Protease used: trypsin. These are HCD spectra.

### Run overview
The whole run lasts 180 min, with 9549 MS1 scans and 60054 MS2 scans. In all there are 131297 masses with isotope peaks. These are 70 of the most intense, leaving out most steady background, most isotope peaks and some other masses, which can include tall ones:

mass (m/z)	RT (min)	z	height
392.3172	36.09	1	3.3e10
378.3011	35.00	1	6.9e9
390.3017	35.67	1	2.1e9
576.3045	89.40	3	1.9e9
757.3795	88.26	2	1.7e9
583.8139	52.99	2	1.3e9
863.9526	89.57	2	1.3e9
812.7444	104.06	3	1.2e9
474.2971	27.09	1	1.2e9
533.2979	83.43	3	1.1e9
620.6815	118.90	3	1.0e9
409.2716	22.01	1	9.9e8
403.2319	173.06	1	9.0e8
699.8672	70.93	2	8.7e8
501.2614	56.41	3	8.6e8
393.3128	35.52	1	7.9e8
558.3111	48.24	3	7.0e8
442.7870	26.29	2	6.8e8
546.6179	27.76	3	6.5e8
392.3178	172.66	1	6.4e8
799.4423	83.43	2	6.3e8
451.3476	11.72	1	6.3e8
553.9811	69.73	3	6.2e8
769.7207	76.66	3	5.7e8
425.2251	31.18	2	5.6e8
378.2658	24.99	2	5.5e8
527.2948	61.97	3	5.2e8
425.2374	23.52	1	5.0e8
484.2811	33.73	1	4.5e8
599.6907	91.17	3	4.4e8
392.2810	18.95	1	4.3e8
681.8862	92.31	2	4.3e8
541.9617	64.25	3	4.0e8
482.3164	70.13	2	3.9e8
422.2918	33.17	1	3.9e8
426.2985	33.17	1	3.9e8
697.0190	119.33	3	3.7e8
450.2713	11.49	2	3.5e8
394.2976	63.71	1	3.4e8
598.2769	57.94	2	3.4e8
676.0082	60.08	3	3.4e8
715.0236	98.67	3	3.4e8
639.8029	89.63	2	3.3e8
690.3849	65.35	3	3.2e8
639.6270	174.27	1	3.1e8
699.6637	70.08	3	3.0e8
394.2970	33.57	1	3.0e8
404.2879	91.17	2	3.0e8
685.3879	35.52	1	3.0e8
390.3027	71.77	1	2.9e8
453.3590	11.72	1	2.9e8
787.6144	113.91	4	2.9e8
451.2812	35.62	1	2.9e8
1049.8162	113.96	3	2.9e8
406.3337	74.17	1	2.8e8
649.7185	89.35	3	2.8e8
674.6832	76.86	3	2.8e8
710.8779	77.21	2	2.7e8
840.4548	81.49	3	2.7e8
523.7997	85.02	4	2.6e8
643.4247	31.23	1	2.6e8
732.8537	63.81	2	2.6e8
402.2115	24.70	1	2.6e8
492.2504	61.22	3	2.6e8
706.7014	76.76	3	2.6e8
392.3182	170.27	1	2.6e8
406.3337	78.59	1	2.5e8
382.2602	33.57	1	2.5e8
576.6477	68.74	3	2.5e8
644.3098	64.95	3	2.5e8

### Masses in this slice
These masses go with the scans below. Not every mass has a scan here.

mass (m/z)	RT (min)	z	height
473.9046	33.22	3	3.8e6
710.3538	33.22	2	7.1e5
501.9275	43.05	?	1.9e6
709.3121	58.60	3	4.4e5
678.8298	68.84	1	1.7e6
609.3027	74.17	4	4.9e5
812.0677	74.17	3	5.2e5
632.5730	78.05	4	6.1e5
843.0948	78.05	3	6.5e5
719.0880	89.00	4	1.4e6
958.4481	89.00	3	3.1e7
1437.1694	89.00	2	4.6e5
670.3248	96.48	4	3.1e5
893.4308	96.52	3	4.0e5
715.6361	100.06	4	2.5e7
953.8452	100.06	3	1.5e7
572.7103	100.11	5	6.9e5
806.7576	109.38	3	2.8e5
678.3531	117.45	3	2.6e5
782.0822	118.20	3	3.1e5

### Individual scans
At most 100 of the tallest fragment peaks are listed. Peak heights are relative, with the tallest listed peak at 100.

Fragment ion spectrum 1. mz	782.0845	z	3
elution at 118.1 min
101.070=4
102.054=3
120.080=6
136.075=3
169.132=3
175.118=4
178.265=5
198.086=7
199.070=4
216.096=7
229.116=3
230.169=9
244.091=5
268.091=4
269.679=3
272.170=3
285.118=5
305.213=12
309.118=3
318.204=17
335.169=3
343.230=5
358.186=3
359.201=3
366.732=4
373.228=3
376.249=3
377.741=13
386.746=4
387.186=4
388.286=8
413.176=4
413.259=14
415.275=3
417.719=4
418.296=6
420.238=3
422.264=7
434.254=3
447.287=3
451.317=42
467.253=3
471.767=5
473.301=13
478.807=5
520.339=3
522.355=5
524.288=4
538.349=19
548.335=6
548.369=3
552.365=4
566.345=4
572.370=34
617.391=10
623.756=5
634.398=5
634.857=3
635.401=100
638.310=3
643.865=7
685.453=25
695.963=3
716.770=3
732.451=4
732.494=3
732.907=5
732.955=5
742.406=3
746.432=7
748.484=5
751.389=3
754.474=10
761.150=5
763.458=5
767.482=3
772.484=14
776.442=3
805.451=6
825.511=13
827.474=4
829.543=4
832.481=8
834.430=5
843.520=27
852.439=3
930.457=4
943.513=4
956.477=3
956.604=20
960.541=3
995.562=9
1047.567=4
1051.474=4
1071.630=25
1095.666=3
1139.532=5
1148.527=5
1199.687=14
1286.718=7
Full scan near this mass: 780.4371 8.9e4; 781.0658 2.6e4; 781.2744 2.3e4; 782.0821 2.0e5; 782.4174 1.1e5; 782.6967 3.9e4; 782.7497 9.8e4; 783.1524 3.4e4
Annotated peaks: y3+ 635.401, y1+ 451.317, b3+ 572.370, b6+ 843.520, b4+ 685.453, b8+ 1071.630, b7+ 956.604, y2+ 538.349, y3++ 318.204, b5+ 772.484, b9+ 1199.687, b2+ 473.301, b6-H2O+ 825.511, tag ion 305.213, y3-H2O+ 617.391, b5-H2O+ 754.474, y5-H3PO4+ 832.481, int QS-H2O 198.086, int QS 216.096, y4-NH3+ 746.432, b10+ 1286.718, y4+ 763.458, int DQ 244.091, y5+ 930.457, y7-H3PO4+ 1047.567, y7-H3PO4++ 524.288, int SALD 387.186, Q immonium 101.070, y6-H3PO4+ 960.541, int LD 229.116, y2-H2O+ 520.339, y2++ 269.679, y4-H2O++ 373.228
Putative IDs: {"(tmtpro)-PAVLSALDQSQS(ph)QPSK(tmtpro)": 0.99}

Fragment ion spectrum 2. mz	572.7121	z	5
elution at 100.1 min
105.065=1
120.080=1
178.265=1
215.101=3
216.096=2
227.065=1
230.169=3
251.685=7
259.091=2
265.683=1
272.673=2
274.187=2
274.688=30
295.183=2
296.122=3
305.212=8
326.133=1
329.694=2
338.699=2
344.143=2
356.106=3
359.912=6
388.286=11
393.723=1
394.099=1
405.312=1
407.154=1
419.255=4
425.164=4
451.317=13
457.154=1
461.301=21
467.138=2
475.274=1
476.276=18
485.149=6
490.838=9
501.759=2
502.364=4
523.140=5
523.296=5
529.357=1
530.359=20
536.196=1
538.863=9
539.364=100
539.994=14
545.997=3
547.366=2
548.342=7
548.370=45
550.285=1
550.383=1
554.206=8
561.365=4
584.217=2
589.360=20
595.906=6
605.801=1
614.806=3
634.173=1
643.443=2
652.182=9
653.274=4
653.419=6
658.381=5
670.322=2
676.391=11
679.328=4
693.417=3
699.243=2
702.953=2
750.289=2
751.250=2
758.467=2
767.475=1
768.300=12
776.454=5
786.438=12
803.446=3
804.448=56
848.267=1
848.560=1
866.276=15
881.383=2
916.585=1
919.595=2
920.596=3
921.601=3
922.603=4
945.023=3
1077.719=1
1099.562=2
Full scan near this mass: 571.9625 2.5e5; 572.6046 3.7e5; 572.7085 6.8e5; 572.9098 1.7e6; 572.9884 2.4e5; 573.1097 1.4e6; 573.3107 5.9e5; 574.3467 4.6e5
Annotated peaks: y4++ 539.364, b5+ 804.448, y2+ 548.370, y2++ 274.688, b3+ 589.360, y2-H2O+ 530.359, b2+ 476.276, y1+ 451.317, b5-H2O+ 786.438, b4+ 676.391, int PS(ph)EEE 652.182, y3++ 490.838, tag ion 305.212, y4+++ 359.912, y6++ 653.419, y5++ 595.906, int PS(ph)EE 523.140, a5+ 776.454, b4-H2O+ 658.381, a3+ 561.365, b1+ 419.255, int VD 215.101, y8-H2O++ 758.467, b8-H3PO4+ 1099.562, int SQ 216.096, int EE 259.091, int EVD 344.143, int IPK(tmtpro) 643.443, y7++ 702.953, int PS(ph)EEEV 751.250, int EVD-H2O 326.133, y4+ 1077.719, int PS(ph)E 394.099, y8++ 767.475
Putative IDs: {"(tmtpro)-NGLSQPS(ph)EEEVDIPK(tmtpro)PK(tmtpro)": 0.98}

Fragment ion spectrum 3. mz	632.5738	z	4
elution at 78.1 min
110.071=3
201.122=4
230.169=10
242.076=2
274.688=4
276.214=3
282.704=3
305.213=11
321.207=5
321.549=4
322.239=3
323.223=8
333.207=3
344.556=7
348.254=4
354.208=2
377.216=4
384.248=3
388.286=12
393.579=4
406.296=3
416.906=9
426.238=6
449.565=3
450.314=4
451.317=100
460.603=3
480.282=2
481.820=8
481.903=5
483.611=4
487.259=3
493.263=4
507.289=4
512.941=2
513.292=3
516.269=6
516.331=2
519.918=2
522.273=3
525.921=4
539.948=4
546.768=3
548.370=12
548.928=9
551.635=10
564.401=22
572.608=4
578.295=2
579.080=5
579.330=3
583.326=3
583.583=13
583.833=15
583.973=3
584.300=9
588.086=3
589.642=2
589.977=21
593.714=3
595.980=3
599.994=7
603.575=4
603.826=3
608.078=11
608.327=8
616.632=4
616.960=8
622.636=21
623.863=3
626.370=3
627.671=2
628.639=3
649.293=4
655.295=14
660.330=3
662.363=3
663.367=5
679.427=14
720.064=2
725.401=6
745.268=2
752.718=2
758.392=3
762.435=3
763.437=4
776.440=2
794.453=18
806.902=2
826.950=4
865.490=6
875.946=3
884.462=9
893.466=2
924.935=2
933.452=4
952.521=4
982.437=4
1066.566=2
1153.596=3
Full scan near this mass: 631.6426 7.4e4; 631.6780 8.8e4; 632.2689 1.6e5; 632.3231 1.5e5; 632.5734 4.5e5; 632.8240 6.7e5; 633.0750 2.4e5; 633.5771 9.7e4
Annotated peaks: y1+ 451.317, y2+ 564.401, y4+ 794.453, y3+ 679.427, b11+++ 655.295, tag ion 305.213, prec-H3PO4++++ 608.078, prec-H3PO4++++ 13C 608.327, b3-H3PO4++ 481.820, y5+ 865.490, b11++ 982.437, y6+ 952.521, b11-H3PO4++ 933.452, b7+++ 525.921, y8+ 1153.596, y2++ 282.704, y7+ 1066.566, b3+++ 354.208, y4-H2O+ 776.440
Putative IDs: {"(tmtpro)-RK(tmtpro)S(ph)S(ph)FSNSADDIK(tmtpro)": 0.75, "(tmtpro)-RK(tmtpro)S(ph)SFS(ph)NSADDIK(tmtpro)": 0.20}
The doubt is over which residue is modified.

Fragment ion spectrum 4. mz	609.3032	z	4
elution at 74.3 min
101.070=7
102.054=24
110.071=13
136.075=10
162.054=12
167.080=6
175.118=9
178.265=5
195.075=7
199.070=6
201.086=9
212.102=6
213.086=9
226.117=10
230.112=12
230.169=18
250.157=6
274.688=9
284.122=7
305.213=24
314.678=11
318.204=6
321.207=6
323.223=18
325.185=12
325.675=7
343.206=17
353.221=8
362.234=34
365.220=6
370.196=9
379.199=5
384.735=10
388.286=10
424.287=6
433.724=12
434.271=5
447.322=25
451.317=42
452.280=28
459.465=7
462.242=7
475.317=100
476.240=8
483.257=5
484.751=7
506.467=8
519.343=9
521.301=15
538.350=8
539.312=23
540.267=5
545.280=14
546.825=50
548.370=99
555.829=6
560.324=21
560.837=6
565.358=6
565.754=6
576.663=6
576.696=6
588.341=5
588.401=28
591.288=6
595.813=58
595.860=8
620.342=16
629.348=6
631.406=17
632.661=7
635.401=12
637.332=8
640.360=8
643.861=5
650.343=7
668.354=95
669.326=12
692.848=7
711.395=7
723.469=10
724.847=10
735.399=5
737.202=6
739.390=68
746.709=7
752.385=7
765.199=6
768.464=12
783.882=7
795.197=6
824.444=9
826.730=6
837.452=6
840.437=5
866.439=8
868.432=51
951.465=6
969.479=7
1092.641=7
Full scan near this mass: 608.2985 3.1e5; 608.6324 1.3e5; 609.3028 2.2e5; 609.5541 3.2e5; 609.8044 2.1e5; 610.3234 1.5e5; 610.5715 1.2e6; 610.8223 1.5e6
Annotated peaks: y2+ 548.370, b3+ 668.354, b4+ 739.390, y7++ 595.813, b5+ 868.432, y7-H3PO4++ 546.825, y1+ 451.317, b1+ 452.280, tag ion 305.213, E immonium 102.054, b2+ 539.312, y3-H3PO4+ 631.406, y8-H3PO4++ 620.342, b2-H2O+ 521.301, H immonium 110.071, y8++ 669.326, int TQ 230.112, y4-H3PO4+ 768.464, y4++ 433.724, int PQV 325.185, y4-H3PO4++ 384.735, y9-NH3++ 724.847, int PQ 226.117, int EA 201.086, y2++ 274.688, a3+ 640.360, y8-CH4SO++ 637.332, y4+ 866.439, b6+ 969.479, Q immonium 101.070, int PQVH 462.242, y7-H3PO4+ 1092.641, b3-H2O+ 650.343, y10++ 783.882, a4+ 711.395, int TQ-H2O 212.102, b6-H2O+ 951.465, a1+ 424.287, y5-H3PO4++ 434.271, a5+ 840.437, y5++ 483.257
Putative IDs: {"(tmtpro)-FSEAETQM(ox)PQVHT(ph)PK(tmtpro)": 0.99}

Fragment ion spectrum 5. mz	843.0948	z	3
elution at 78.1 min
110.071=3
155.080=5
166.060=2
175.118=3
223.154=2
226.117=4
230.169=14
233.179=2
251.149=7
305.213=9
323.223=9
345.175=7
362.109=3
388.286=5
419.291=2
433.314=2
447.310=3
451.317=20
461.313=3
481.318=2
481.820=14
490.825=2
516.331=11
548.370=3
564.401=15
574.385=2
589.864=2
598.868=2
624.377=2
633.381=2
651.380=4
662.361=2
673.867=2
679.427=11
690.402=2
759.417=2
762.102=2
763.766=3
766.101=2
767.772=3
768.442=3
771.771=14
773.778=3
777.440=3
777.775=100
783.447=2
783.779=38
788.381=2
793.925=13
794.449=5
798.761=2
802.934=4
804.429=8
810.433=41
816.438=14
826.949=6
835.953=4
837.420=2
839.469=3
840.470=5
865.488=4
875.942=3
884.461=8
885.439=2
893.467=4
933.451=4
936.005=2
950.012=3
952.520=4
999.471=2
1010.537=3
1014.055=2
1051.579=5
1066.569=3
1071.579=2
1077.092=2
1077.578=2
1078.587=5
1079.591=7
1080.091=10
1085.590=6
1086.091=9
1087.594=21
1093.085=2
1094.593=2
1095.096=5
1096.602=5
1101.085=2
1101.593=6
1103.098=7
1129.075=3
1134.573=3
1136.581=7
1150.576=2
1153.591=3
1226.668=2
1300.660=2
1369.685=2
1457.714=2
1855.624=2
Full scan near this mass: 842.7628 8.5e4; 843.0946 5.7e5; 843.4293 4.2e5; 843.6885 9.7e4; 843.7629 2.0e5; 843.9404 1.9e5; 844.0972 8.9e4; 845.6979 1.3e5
Annotated peaks: prec-H3PO4+++ 810.433, y1+ 451.317, y2+ 564.401, b3-H3PO4++ 481.820, y3+ 679.427, tag ion 305.213, y4+ 794.449, b11-H3PO4++ 933.451, y5+ 865.488, y6+ 952.520, b10-H3PO4++ 875.942, y7+ 1066.569, b1+ 461.313, y8+ 1153.591, b2++ 447.310, a1+ 433.314, prec-NH3+++ 837.420, y9+ 1300.660, y10-H3PO4+ 1369.685, b7++ 788.381
Putative IDs: {"(tmtpro)-RK(tmtpro)S(ph)S(ph)FSNSADDIK(tmtpro)": 0.65, "(tmtpro)-RK(tmtpro)S(ph)SFS(ph)NSADDIK(tmtpro)": 0.30}
The doubt is over which residue is modified.

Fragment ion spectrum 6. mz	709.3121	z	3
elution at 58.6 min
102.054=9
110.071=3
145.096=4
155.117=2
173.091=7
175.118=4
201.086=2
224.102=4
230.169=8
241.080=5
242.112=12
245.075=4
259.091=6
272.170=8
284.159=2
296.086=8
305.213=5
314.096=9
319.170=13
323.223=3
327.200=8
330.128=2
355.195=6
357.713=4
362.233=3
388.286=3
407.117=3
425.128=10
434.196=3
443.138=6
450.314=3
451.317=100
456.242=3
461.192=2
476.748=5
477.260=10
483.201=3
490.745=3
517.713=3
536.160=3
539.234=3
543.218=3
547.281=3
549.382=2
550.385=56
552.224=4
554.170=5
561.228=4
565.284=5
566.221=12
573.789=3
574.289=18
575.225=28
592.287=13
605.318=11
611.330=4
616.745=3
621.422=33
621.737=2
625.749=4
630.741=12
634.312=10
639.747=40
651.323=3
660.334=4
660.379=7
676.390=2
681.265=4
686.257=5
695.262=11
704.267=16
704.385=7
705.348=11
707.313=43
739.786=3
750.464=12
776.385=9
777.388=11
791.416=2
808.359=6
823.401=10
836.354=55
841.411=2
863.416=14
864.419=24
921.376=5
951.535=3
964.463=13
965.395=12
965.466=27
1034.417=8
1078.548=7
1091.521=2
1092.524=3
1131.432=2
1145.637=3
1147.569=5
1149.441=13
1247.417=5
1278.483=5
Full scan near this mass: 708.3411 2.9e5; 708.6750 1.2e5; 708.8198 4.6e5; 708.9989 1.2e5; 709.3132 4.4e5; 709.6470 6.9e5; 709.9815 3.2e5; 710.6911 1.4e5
Annotated peaks: y1+ 451.317, y2+ 550.385, b5+ 836.354, b4+ 707.313, y3+ 621.422, b3+ 592.287, b8-H3PO4+ 1149.441, b6+ 965.395, y4+ 750.464, b2+ 477.260, E immonium 102.054, b7-H3PO4+ 1034.417, int EA-CO 173.091, a5+ 808.359, int EE 259.091, b8+ 1247.417, int EE-H2O 241.080, b9-H3PO4+ 1278.483, tag ion 305.213, int DE 245.075, b1+ 362.233, int EA 201.086, int EEA 330.128
Putative IDs: {"(tmtpro)-GDDDEES(ph)DEEAVK(tmtpro)": 0.99}

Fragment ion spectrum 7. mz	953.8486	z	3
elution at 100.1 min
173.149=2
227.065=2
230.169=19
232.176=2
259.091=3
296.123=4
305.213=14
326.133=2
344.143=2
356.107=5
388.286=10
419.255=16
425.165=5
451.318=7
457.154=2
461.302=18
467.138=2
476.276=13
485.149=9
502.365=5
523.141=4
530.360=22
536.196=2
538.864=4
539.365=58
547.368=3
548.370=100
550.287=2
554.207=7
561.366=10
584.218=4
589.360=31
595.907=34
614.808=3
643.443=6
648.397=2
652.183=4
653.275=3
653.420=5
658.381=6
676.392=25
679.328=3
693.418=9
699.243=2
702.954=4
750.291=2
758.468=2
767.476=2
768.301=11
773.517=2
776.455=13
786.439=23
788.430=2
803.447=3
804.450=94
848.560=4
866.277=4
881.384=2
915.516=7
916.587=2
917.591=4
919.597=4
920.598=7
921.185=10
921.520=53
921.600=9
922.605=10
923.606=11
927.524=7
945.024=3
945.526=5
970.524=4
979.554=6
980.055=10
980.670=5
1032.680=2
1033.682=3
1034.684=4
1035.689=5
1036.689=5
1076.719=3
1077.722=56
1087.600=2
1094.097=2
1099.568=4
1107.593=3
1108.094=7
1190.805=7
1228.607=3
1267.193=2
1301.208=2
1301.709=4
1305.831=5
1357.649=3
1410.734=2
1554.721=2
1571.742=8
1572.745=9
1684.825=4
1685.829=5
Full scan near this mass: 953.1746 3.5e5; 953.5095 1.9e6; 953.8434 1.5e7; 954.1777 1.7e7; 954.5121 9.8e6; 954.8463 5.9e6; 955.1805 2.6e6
Same neutral mass as scan 2, in a different charge state and at about the same time. The peaks in common include that scan's y1+, y2+, y4+, y4++, y5++, y6++, y7++ and y8++.
Annotated peaks: y2+ 548.370, b5+ 804.450, y4++ 539.365, y4+ 1077.722, y5++ 595.907, b3+ 589.360, b4+ 676.392, b5-H2O+ 786.439, y2-H2O+ 530.360, b1+ 419.255, tag ion 305.213, a5+ 776.455, b2+ 476.276, y12-H3PO4++ 13C 980.055, a3+ 561.366, prec-H3PO4+++ 921.185, b12-H3PO4+ 13C 1572.745, b12-H3PO4+ 1571.742, b15-H3PO4++ 13C 1108.094, y5+ 1190.805, y1+ 451.318, y12-H3PO4++ 979.554, int IPK(tmtpro) 643.443, b4-H2O+ 658.381, y3+ 980.670, y6++ 653.420, b13-H3PO4+ 13C 1685.829, y6+ 1305.831, b7-H3PO4+ 970.524, b8-H3PO4+ 1099.568, y7++ 702.954, int PS(ph)EE 523.141, b13-H3PO4+ 1684.825, int PS(ph)EEE 652.183, b9-H3PO4+ 1228.607, b15-H3PO4++ 1107.593, b10-H3PO4+ 1357.649, int EE 259.091, a4+ 648.397, y8-H2O++ 758.468, int EVD 344.143, y8++ 767.476, int EVD-H2O 326.133
Putative IDs: {"(tmtpro)-NGLSQPS(ph)EEEVDIPK(tmtpro)PK(tmtpro)": 0.99}

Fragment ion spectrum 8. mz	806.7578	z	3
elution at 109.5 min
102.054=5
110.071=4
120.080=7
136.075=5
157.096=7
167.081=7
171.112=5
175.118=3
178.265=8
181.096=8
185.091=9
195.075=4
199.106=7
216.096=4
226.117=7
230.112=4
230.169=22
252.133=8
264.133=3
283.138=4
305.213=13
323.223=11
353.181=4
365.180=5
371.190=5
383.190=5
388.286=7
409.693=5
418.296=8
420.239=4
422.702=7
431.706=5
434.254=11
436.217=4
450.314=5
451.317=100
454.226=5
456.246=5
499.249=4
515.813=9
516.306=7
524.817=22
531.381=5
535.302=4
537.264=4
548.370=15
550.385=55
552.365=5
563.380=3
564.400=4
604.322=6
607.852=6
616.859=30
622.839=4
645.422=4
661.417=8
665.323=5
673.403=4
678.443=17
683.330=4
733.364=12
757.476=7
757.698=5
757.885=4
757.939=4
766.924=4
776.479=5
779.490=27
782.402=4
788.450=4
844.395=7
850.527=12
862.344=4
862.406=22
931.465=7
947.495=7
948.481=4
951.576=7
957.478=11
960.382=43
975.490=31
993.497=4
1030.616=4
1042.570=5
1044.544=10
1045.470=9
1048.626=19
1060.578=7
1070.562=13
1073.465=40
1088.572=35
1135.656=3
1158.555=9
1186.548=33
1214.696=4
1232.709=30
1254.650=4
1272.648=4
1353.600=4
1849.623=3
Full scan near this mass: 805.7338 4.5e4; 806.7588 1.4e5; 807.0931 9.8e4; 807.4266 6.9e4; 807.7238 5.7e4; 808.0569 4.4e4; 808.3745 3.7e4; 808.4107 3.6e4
Annotated peaks: y1+ 451.317, y2+ 550.385, b5+ 960.382, b6+ 1073.465, b7-H3PO4+ 1088.572, b7+ 1186.548, b6-H3PO4+ 975.490, y9+ 1232.709, y9++ 616.859, y4+ 779.490, b5-H3PO4+ 862.406, y7++ 524.817, y7+ 1048.626, y3+ 678.443, tag ion 305.213, y5+ 850.527, b4-H3PO4+ 733.364, b1+ 434.254, y7-H2O++ 515.813, a7+ 1158.555, int PS 185.091, a6+ 1045.470, int PT-H2O 181.096, y3-NH3+ 661.417, y6+ 951.576, int PT 199.106, y7-NH3++ 516.306, int PS-H2O 167.081, int PS-CO 157.096, y9-H2O++ 607.852, b3-H3PO4+ 604.322, int PT-CO 171.112, int PSPTA 454.226, E immonium 102.054, int PSPT 383.190, int PTAT 371.190, b9-H3PO4+ 1272.648, int PTATQ 499.249, b2+ 535.302, y7-H2O+ 1030.616, y10++ 673.403, y9-H2O+ 1214.696, int TQ 230.112, y8+ 1135.656
Putative IDs: {"(tmtpro)-ETS(ph)EELLPSPTATQVK(tmtpro)": 0.95}

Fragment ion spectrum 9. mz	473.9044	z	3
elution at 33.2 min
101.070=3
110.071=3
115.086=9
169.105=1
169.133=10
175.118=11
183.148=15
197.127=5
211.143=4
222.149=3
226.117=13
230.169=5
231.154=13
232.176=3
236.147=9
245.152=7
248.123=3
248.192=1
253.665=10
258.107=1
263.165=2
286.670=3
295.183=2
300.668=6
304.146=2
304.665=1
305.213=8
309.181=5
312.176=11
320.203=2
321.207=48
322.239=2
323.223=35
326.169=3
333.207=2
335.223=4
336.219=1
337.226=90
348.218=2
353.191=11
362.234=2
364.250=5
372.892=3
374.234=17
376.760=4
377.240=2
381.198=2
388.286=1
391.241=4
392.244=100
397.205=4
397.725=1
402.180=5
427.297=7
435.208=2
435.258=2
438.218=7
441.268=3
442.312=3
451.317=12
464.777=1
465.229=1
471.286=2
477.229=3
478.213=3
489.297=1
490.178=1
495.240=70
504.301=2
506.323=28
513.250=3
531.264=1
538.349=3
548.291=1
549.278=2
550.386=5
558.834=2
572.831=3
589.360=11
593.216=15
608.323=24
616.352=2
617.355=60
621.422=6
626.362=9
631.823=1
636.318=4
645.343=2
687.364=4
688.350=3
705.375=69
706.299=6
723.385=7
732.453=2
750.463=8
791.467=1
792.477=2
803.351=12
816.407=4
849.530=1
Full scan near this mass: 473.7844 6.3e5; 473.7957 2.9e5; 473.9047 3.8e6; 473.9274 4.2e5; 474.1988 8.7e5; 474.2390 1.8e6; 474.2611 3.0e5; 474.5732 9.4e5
Annotated peaks: b1+ 392.244, y5-H3PO4+ 495.240, y7-H3PO4+ 705.375, b3+ 617.355, y6-H3PO4+ 608.323, y5+ 593.216, int PL-CO 183.148, int PQ 226.117, y7+ 803.351, a3+ 589.360, y7-H3PO4++ 353.191, y2+ 312.176, y1+ 175.118, tag ion 305.213, y4-H3PO4+ 438.218, y6+ 706.299, y7++ 402.180, a1+ 364.250, int PL 211.143, H immonium 110.071, y5-H3PO4++ 248.123, Q immonium 101.070, b2-H2O+ 471.286, y3-H3PO4+ 381.198, b2+ 489.297, y6-H3PO4++ 304.665
Putative IDs: {"(tmtpro)-SPQPLGGS(ph)HR": 0.98}

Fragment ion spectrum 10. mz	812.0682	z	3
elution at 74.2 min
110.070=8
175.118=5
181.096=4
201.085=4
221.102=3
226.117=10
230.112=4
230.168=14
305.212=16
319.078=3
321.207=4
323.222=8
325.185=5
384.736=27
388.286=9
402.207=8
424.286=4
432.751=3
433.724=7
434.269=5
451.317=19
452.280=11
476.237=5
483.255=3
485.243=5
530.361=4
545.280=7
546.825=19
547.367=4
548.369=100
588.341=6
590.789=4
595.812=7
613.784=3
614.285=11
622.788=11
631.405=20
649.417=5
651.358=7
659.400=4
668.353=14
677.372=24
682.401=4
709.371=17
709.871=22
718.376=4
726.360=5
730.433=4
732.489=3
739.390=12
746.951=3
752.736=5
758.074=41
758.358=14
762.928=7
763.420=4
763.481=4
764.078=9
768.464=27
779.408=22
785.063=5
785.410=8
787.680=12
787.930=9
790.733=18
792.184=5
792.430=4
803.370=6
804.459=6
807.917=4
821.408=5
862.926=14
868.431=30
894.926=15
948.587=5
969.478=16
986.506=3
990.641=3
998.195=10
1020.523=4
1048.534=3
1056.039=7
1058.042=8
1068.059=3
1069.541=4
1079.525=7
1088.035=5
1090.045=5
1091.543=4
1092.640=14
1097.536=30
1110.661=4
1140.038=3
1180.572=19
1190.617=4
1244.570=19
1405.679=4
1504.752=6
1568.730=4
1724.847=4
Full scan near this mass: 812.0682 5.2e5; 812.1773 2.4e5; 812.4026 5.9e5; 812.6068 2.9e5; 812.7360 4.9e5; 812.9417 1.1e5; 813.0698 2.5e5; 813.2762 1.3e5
Same neutral mass as scan 4, at another charge and at about the same time. Recurring here: scan 4's b4+, b5+, b6+, y1+, y2+, y4++, y5++ and y7++.
Annotated peaks: y2+ 548.369, b5+ 868.431, b7+ 1097.536, y4-H3PO4++ 384.736, y4-H3PO4+ 768.464, prec-H3PO4+++ 779.408, y3-H3PO4+ 631.405, y7-H3PO4++ 546.825, y1+ 451.317, b8-CH4SO+ 1180.572, b8+ 1244.570, prec-CH4SO+++ 790.733, b6+ 969.478, tag ion 305.212, b13-H3PO4++ 894.926, y7-H3PO4+ 1092.640, b3+ 668.353, b4+ 739.390, b1+ 452.280, int PQ 226.117, H immonium 110.070, y7++ 595.812, b7-H2O+ 1079.525, y4++ 433.724, b11-CH4SO+ 1504.752, int PQV 325.185, y5-H3PO4++ 434.269, a7+ 1069.541, b10-CH4SO+ 1405.679, a1+ 424.286, y7+ 1190.617, y2-H2O+ 530.361, int TQ 230.112, int EA 201.085, y5++ 483.255, int HT(ph) 319.078
Putative IDs: {"(tmtpro)-FSEAETQM(ox)PQVHT(ph)PK(tmtpro)": 0.99}

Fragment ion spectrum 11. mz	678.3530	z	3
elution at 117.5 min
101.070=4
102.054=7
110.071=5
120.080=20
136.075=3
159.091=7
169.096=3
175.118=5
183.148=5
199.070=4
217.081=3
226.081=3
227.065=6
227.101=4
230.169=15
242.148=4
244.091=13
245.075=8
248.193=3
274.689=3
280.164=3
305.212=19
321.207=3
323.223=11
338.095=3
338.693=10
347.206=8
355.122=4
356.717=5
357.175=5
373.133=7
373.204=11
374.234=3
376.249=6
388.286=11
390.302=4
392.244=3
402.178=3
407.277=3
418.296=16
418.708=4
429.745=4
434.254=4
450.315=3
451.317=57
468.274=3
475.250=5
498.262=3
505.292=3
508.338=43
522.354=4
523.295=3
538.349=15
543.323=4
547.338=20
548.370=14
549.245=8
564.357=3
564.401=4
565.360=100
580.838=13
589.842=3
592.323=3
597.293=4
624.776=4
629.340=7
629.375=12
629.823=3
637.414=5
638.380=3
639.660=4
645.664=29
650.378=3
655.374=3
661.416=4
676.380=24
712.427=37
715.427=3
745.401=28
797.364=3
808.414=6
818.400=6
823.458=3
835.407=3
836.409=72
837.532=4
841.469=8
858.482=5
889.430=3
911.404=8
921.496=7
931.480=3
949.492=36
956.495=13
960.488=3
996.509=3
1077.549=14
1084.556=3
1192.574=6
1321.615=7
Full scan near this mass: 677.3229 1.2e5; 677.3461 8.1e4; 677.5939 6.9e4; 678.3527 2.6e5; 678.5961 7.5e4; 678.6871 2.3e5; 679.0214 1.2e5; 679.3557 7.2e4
Annotated peaks: y3+ 565.360, b4+ 836.409, y1+ 451.317, y2+ 508.338, y4+ 712.427, b5+ 949.492, b3+ 676.380, b2+ 547.338, F immonium 120.080, tag ion 305.212, b1+ 418.296, b6+ 1077.549, int QD 244.091, y6+ 956.495, y5+ 841.469, int DE 245.075, b8+ 1321.615, int QDE 373.133, a5+ 921.496, E immonium 102.054, a4+ 808.414, int DE-H2O 227.065, b4-H2O+ 818.400, b7+ 1192.574, int IQD 357.175, y4++ 356.717, int IQ 242.148, Q immonium 101.070, a1+ 390.302, int QDE-H2O 355.122, y5-H2O+ 823.458, y7+ 1084.556, b5-H2O+ 931.480, int DE-CO 217.081, int C(cam)IQ 402.178
Putative IDs: {"(tmtpro)-LEEC(cam)IQDEFGGK(tmtpro)": 0.99}

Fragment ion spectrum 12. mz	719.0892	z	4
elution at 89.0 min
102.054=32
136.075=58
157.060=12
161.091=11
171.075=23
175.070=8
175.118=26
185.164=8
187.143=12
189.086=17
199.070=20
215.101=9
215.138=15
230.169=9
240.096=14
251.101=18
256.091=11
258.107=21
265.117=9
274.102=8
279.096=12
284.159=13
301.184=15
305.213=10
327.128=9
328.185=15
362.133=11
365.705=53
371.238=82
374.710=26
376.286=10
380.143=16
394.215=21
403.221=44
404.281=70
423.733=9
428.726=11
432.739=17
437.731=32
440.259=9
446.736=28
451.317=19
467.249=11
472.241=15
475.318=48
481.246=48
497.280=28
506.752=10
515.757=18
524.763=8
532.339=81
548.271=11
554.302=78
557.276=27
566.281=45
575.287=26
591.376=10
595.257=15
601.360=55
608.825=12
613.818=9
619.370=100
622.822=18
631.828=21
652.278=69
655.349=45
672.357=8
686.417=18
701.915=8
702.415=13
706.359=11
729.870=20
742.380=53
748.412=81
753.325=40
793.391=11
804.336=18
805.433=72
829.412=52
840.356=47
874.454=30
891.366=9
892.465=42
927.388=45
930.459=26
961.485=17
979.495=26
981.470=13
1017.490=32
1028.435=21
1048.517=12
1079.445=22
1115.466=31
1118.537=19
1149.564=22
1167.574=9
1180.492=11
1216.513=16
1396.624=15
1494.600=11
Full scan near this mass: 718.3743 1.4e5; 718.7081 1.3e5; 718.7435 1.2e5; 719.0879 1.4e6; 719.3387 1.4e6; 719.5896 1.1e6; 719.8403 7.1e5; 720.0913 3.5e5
Annotated peaks: b4+ 619.370, y3+ 371.238, b5+ 748.412, b3+ 532.339, y6-H3PO4+ 554.302, b6+ 805.433, b1+ 404.281, y6+ 652.278, Y immonium 136.075, b4-H2O+ 601.360, y8-H3PO4+ 742.380, y9-H3PO4+ 829.412, b2+ 475.318, y8+ 840.356, y9+ 927.388, y7-H3PO4+ 655.349, b7+ 892.465, y7+ 753.325, E immonium 102.054, y11-H3PO4+ 1017.490, y11+ 1115.466, b7-H2O+ 874.454, y5-H3PO4+ 497.280, b8+ 979.495, y1+ 175.118, y10-H3PO4+ 930.459, int ST-H2O 171.075, b10-H2O+ 1149.564, y10+ 1028.435, y12-H3PO4+ 1118.537, int DY-CO 251.101, b8-H2O+ 961.485, int ST 189.086, int DYT 380.143, y12+ 1216.513, y5+ 595.257, y14-H3PO4+ 1396.624, int LVD 328.185, int TL 215.138, int TL-CO 187.143, b9-H2O+ 1048.517, int SS-H2O 157.060, int DY 279.096, int DYT-H2O 362.133, y14+ 1494.600, int ST-CO 161.091, int GSE-H2O 256.091, tag ion 305.213, a1+ 376.286, a4+ 591.376, b10+ 1167.574, y4-H3PO4+ 440.259, int VD 215.101, int YT 265.117, int GSE 274.102, int SS 175.070
Putative IDs: {"(tmtpro)-VAGSEGSSSTLVDYTSTSSTGGS(ph)PVR": 0.99}

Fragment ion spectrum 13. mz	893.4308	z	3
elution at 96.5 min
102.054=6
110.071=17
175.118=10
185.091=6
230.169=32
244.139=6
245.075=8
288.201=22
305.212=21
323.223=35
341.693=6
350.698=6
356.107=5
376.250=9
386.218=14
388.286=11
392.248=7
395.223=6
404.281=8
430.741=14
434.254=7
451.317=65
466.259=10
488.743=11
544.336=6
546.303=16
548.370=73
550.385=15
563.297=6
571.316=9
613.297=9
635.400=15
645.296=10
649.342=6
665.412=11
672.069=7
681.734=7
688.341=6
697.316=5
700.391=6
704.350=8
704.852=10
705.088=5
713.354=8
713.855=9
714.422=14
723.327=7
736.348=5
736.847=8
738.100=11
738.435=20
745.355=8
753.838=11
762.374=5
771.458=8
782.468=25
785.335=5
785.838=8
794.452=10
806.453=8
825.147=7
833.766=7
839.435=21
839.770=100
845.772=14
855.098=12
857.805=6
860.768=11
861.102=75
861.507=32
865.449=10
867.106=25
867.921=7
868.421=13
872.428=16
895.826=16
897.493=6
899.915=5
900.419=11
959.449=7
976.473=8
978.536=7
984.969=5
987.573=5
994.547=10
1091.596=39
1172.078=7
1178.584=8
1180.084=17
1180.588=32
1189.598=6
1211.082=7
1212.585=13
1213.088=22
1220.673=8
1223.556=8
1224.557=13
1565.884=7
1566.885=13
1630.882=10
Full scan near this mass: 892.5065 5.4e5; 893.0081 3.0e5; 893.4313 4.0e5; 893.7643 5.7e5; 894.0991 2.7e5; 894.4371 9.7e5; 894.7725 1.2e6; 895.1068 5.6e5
Annotated peaks: y2+ 548.370, y1+ 451.317, y7+ 1091.596, y4+ 782.468, tag ion 305.212, y7++ 546.303, y3+ 635.400, b5++ 488.743, prec-H3PO4+++ 860.768, b13-H3PO4++ 13C 900.419, b8-H3PO4++ 645.296, y6+ 994.547, b5+ 976.473, b10-H3PO4++ 745.355, b10-H2O++ 13C 785.838, b1+ 434.254, b3+ 723.327, b5-NH3+ 959.449, E immonium 102.054, y5+ 897.493, b2+ 563.297, b13-H3PO4++ 899.915, b10-H2O++ 785.335
Putative IDs: {"(tmtpro)-EEC(cam)PRPM(ox)S(ph)ISPPDFSPK(tmtpro)": 0.85, "(tmtpro)-EEC(cam)PRPM(ox)SIS(ph)PPDFSPK(tmtpro)": 0.15}
The doubt is over which residue is modified.

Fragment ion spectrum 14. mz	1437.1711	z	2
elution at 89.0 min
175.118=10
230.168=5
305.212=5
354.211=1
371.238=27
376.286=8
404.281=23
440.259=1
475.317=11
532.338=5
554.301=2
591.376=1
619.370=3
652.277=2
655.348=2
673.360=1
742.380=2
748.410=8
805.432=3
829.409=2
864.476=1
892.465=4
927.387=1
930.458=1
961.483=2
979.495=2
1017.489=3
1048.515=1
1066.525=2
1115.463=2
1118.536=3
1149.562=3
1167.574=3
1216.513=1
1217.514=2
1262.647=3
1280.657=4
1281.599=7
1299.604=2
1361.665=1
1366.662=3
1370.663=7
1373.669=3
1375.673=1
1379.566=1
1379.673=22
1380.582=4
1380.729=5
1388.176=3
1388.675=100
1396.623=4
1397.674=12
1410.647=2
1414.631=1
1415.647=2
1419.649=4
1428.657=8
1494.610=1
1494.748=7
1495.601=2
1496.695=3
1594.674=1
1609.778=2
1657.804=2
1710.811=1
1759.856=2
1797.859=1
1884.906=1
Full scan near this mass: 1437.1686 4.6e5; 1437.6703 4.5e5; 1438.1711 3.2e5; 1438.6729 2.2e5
The same neutral mass as scan 12, at another charge and at about the same time. Recurring here: scan 12's b10+, y1+, y3+, y6+, y9+, y11+, y12+ and y14+.
Annotated peaks: y3+ 371.238, b1+ 404.281, b2+ 475.317, y1+ 175.118, prec-NH3++ 1428.657, a1+ 376.286, b5+ 748.410, b13+ 1494.748, y13-H3PO4+ 1281.599, tag ion 305.212, b3+ 532.338, y14-H3PO4+ 1396.623, b11+ 1280.657, b7+ 892.465, y12-H3PO4+ 1118.536, b4+ 619.370, b6+ 805.432, y11-H3PO4+ 1017.489, b10-H2O+ 1149.562, b10+ 1167.574, prec-H3PO4++ 1388.176, b11-H2O+ 1262.647, y9-H3PO4+ 829.409, b9+ 1066.525, y11+ 1115.463, y6-H3PO4+ 554.301, b8+ 979.495, y8-H3PO4+ 742.380, y14+ 13C 1495.601, b8-H2O+ 961.483, b14+ 1657.804, y7-H3PO4+ 655.348, y12+ 13C 1217.514, y6+ 652.277, y12+ 1216.513, y4-H3PO4+ 440.259, y9+ 927.387, y14+ 1494.610, y3-NH3+ 354.211, b9-H2O+ 1048.515, y13+ 1379.566, y10-H3PO4+ 930.458, a4+ 591.376
Putative IDs: {"(tmtpro)-VAGSEGSSSTLVDYTSTSSTGGS(ph)PVR": 0.98}

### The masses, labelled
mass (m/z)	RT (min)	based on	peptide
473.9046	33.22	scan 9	(tmtpro)-SPQPLGGS(ph)HR
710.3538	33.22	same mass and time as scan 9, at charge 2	(tmtpro)-SPQPLGGS(ph)HR
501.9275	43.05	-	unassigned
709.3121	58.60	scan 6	(tmtpro)-GDDDEES(ph)DEEAVK(tmtpro)
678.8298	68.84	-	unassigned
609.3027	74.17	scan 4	(tmtpro)-FSEAETQM(ox)PQVHT(ph)PK(tmtpro)
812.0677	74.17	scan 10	(tmtpro)-FSEAETQM(ox)PQVHT(ph)PK(tmtpro)
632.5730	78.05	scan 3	(tmtpro)-RK(tmtpro)S(ph)S(ph)FSNSADDIK(tmtpro) (site uncertain)
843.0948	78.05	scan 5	(tmtpro)-RK(tmtpro)S(ph)S(ph)FSNSADDIK(tmtpro) (site uncertain)
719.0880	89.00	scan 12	(tmtpro)-VAGSEGSSSTLVDYTSTSSTGGS(ph)PVR
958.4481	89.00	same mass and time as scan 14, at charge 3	(tmtpro)-VAGSEGSSSTLVDYTSTSSTGGS(ph)PVR
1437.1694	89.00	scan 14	(tmtpro)-VAGSEGSSSTLVDYTSTSSTGGS(ph)PVR
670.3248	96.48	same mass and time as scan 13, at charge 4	(tmtpro)-EEC(cam)PRPM(ox)S(ph)ISPPDFSPK(tmtpro) (site uncertain)
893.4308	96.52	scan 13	(tmtpro)-EEC(cam)PRPM(ox)S(ph)ISPPDFSPK(tmtpro) (site uncertain)
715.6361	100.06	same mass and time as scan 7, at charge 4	(tmtpro)-NGLSQPS(ph)EEEVDIPK(tmtpro)PK(tmtpro)
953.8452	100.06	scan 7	(tmtpro)-NGLSQPS(ph)EEEVDIPK(tmtpro)PK(tmtpro)
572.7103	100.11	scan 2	(tmtpro)-NGLSQPS(ph)EEEVDIPK(tmtpro)PK(tmtpro)
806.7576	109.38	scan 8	(tmtpro)-ETS(ph)EELLPSPTATQVK(tmtpro)
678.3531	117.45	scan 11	(tmtpro)-LEEC(cam)IQDEFGGK(tmtpro)
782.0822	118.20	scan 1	(tmtpro)-PAVLSALDQSQS(ph)QPSK(tmtpro)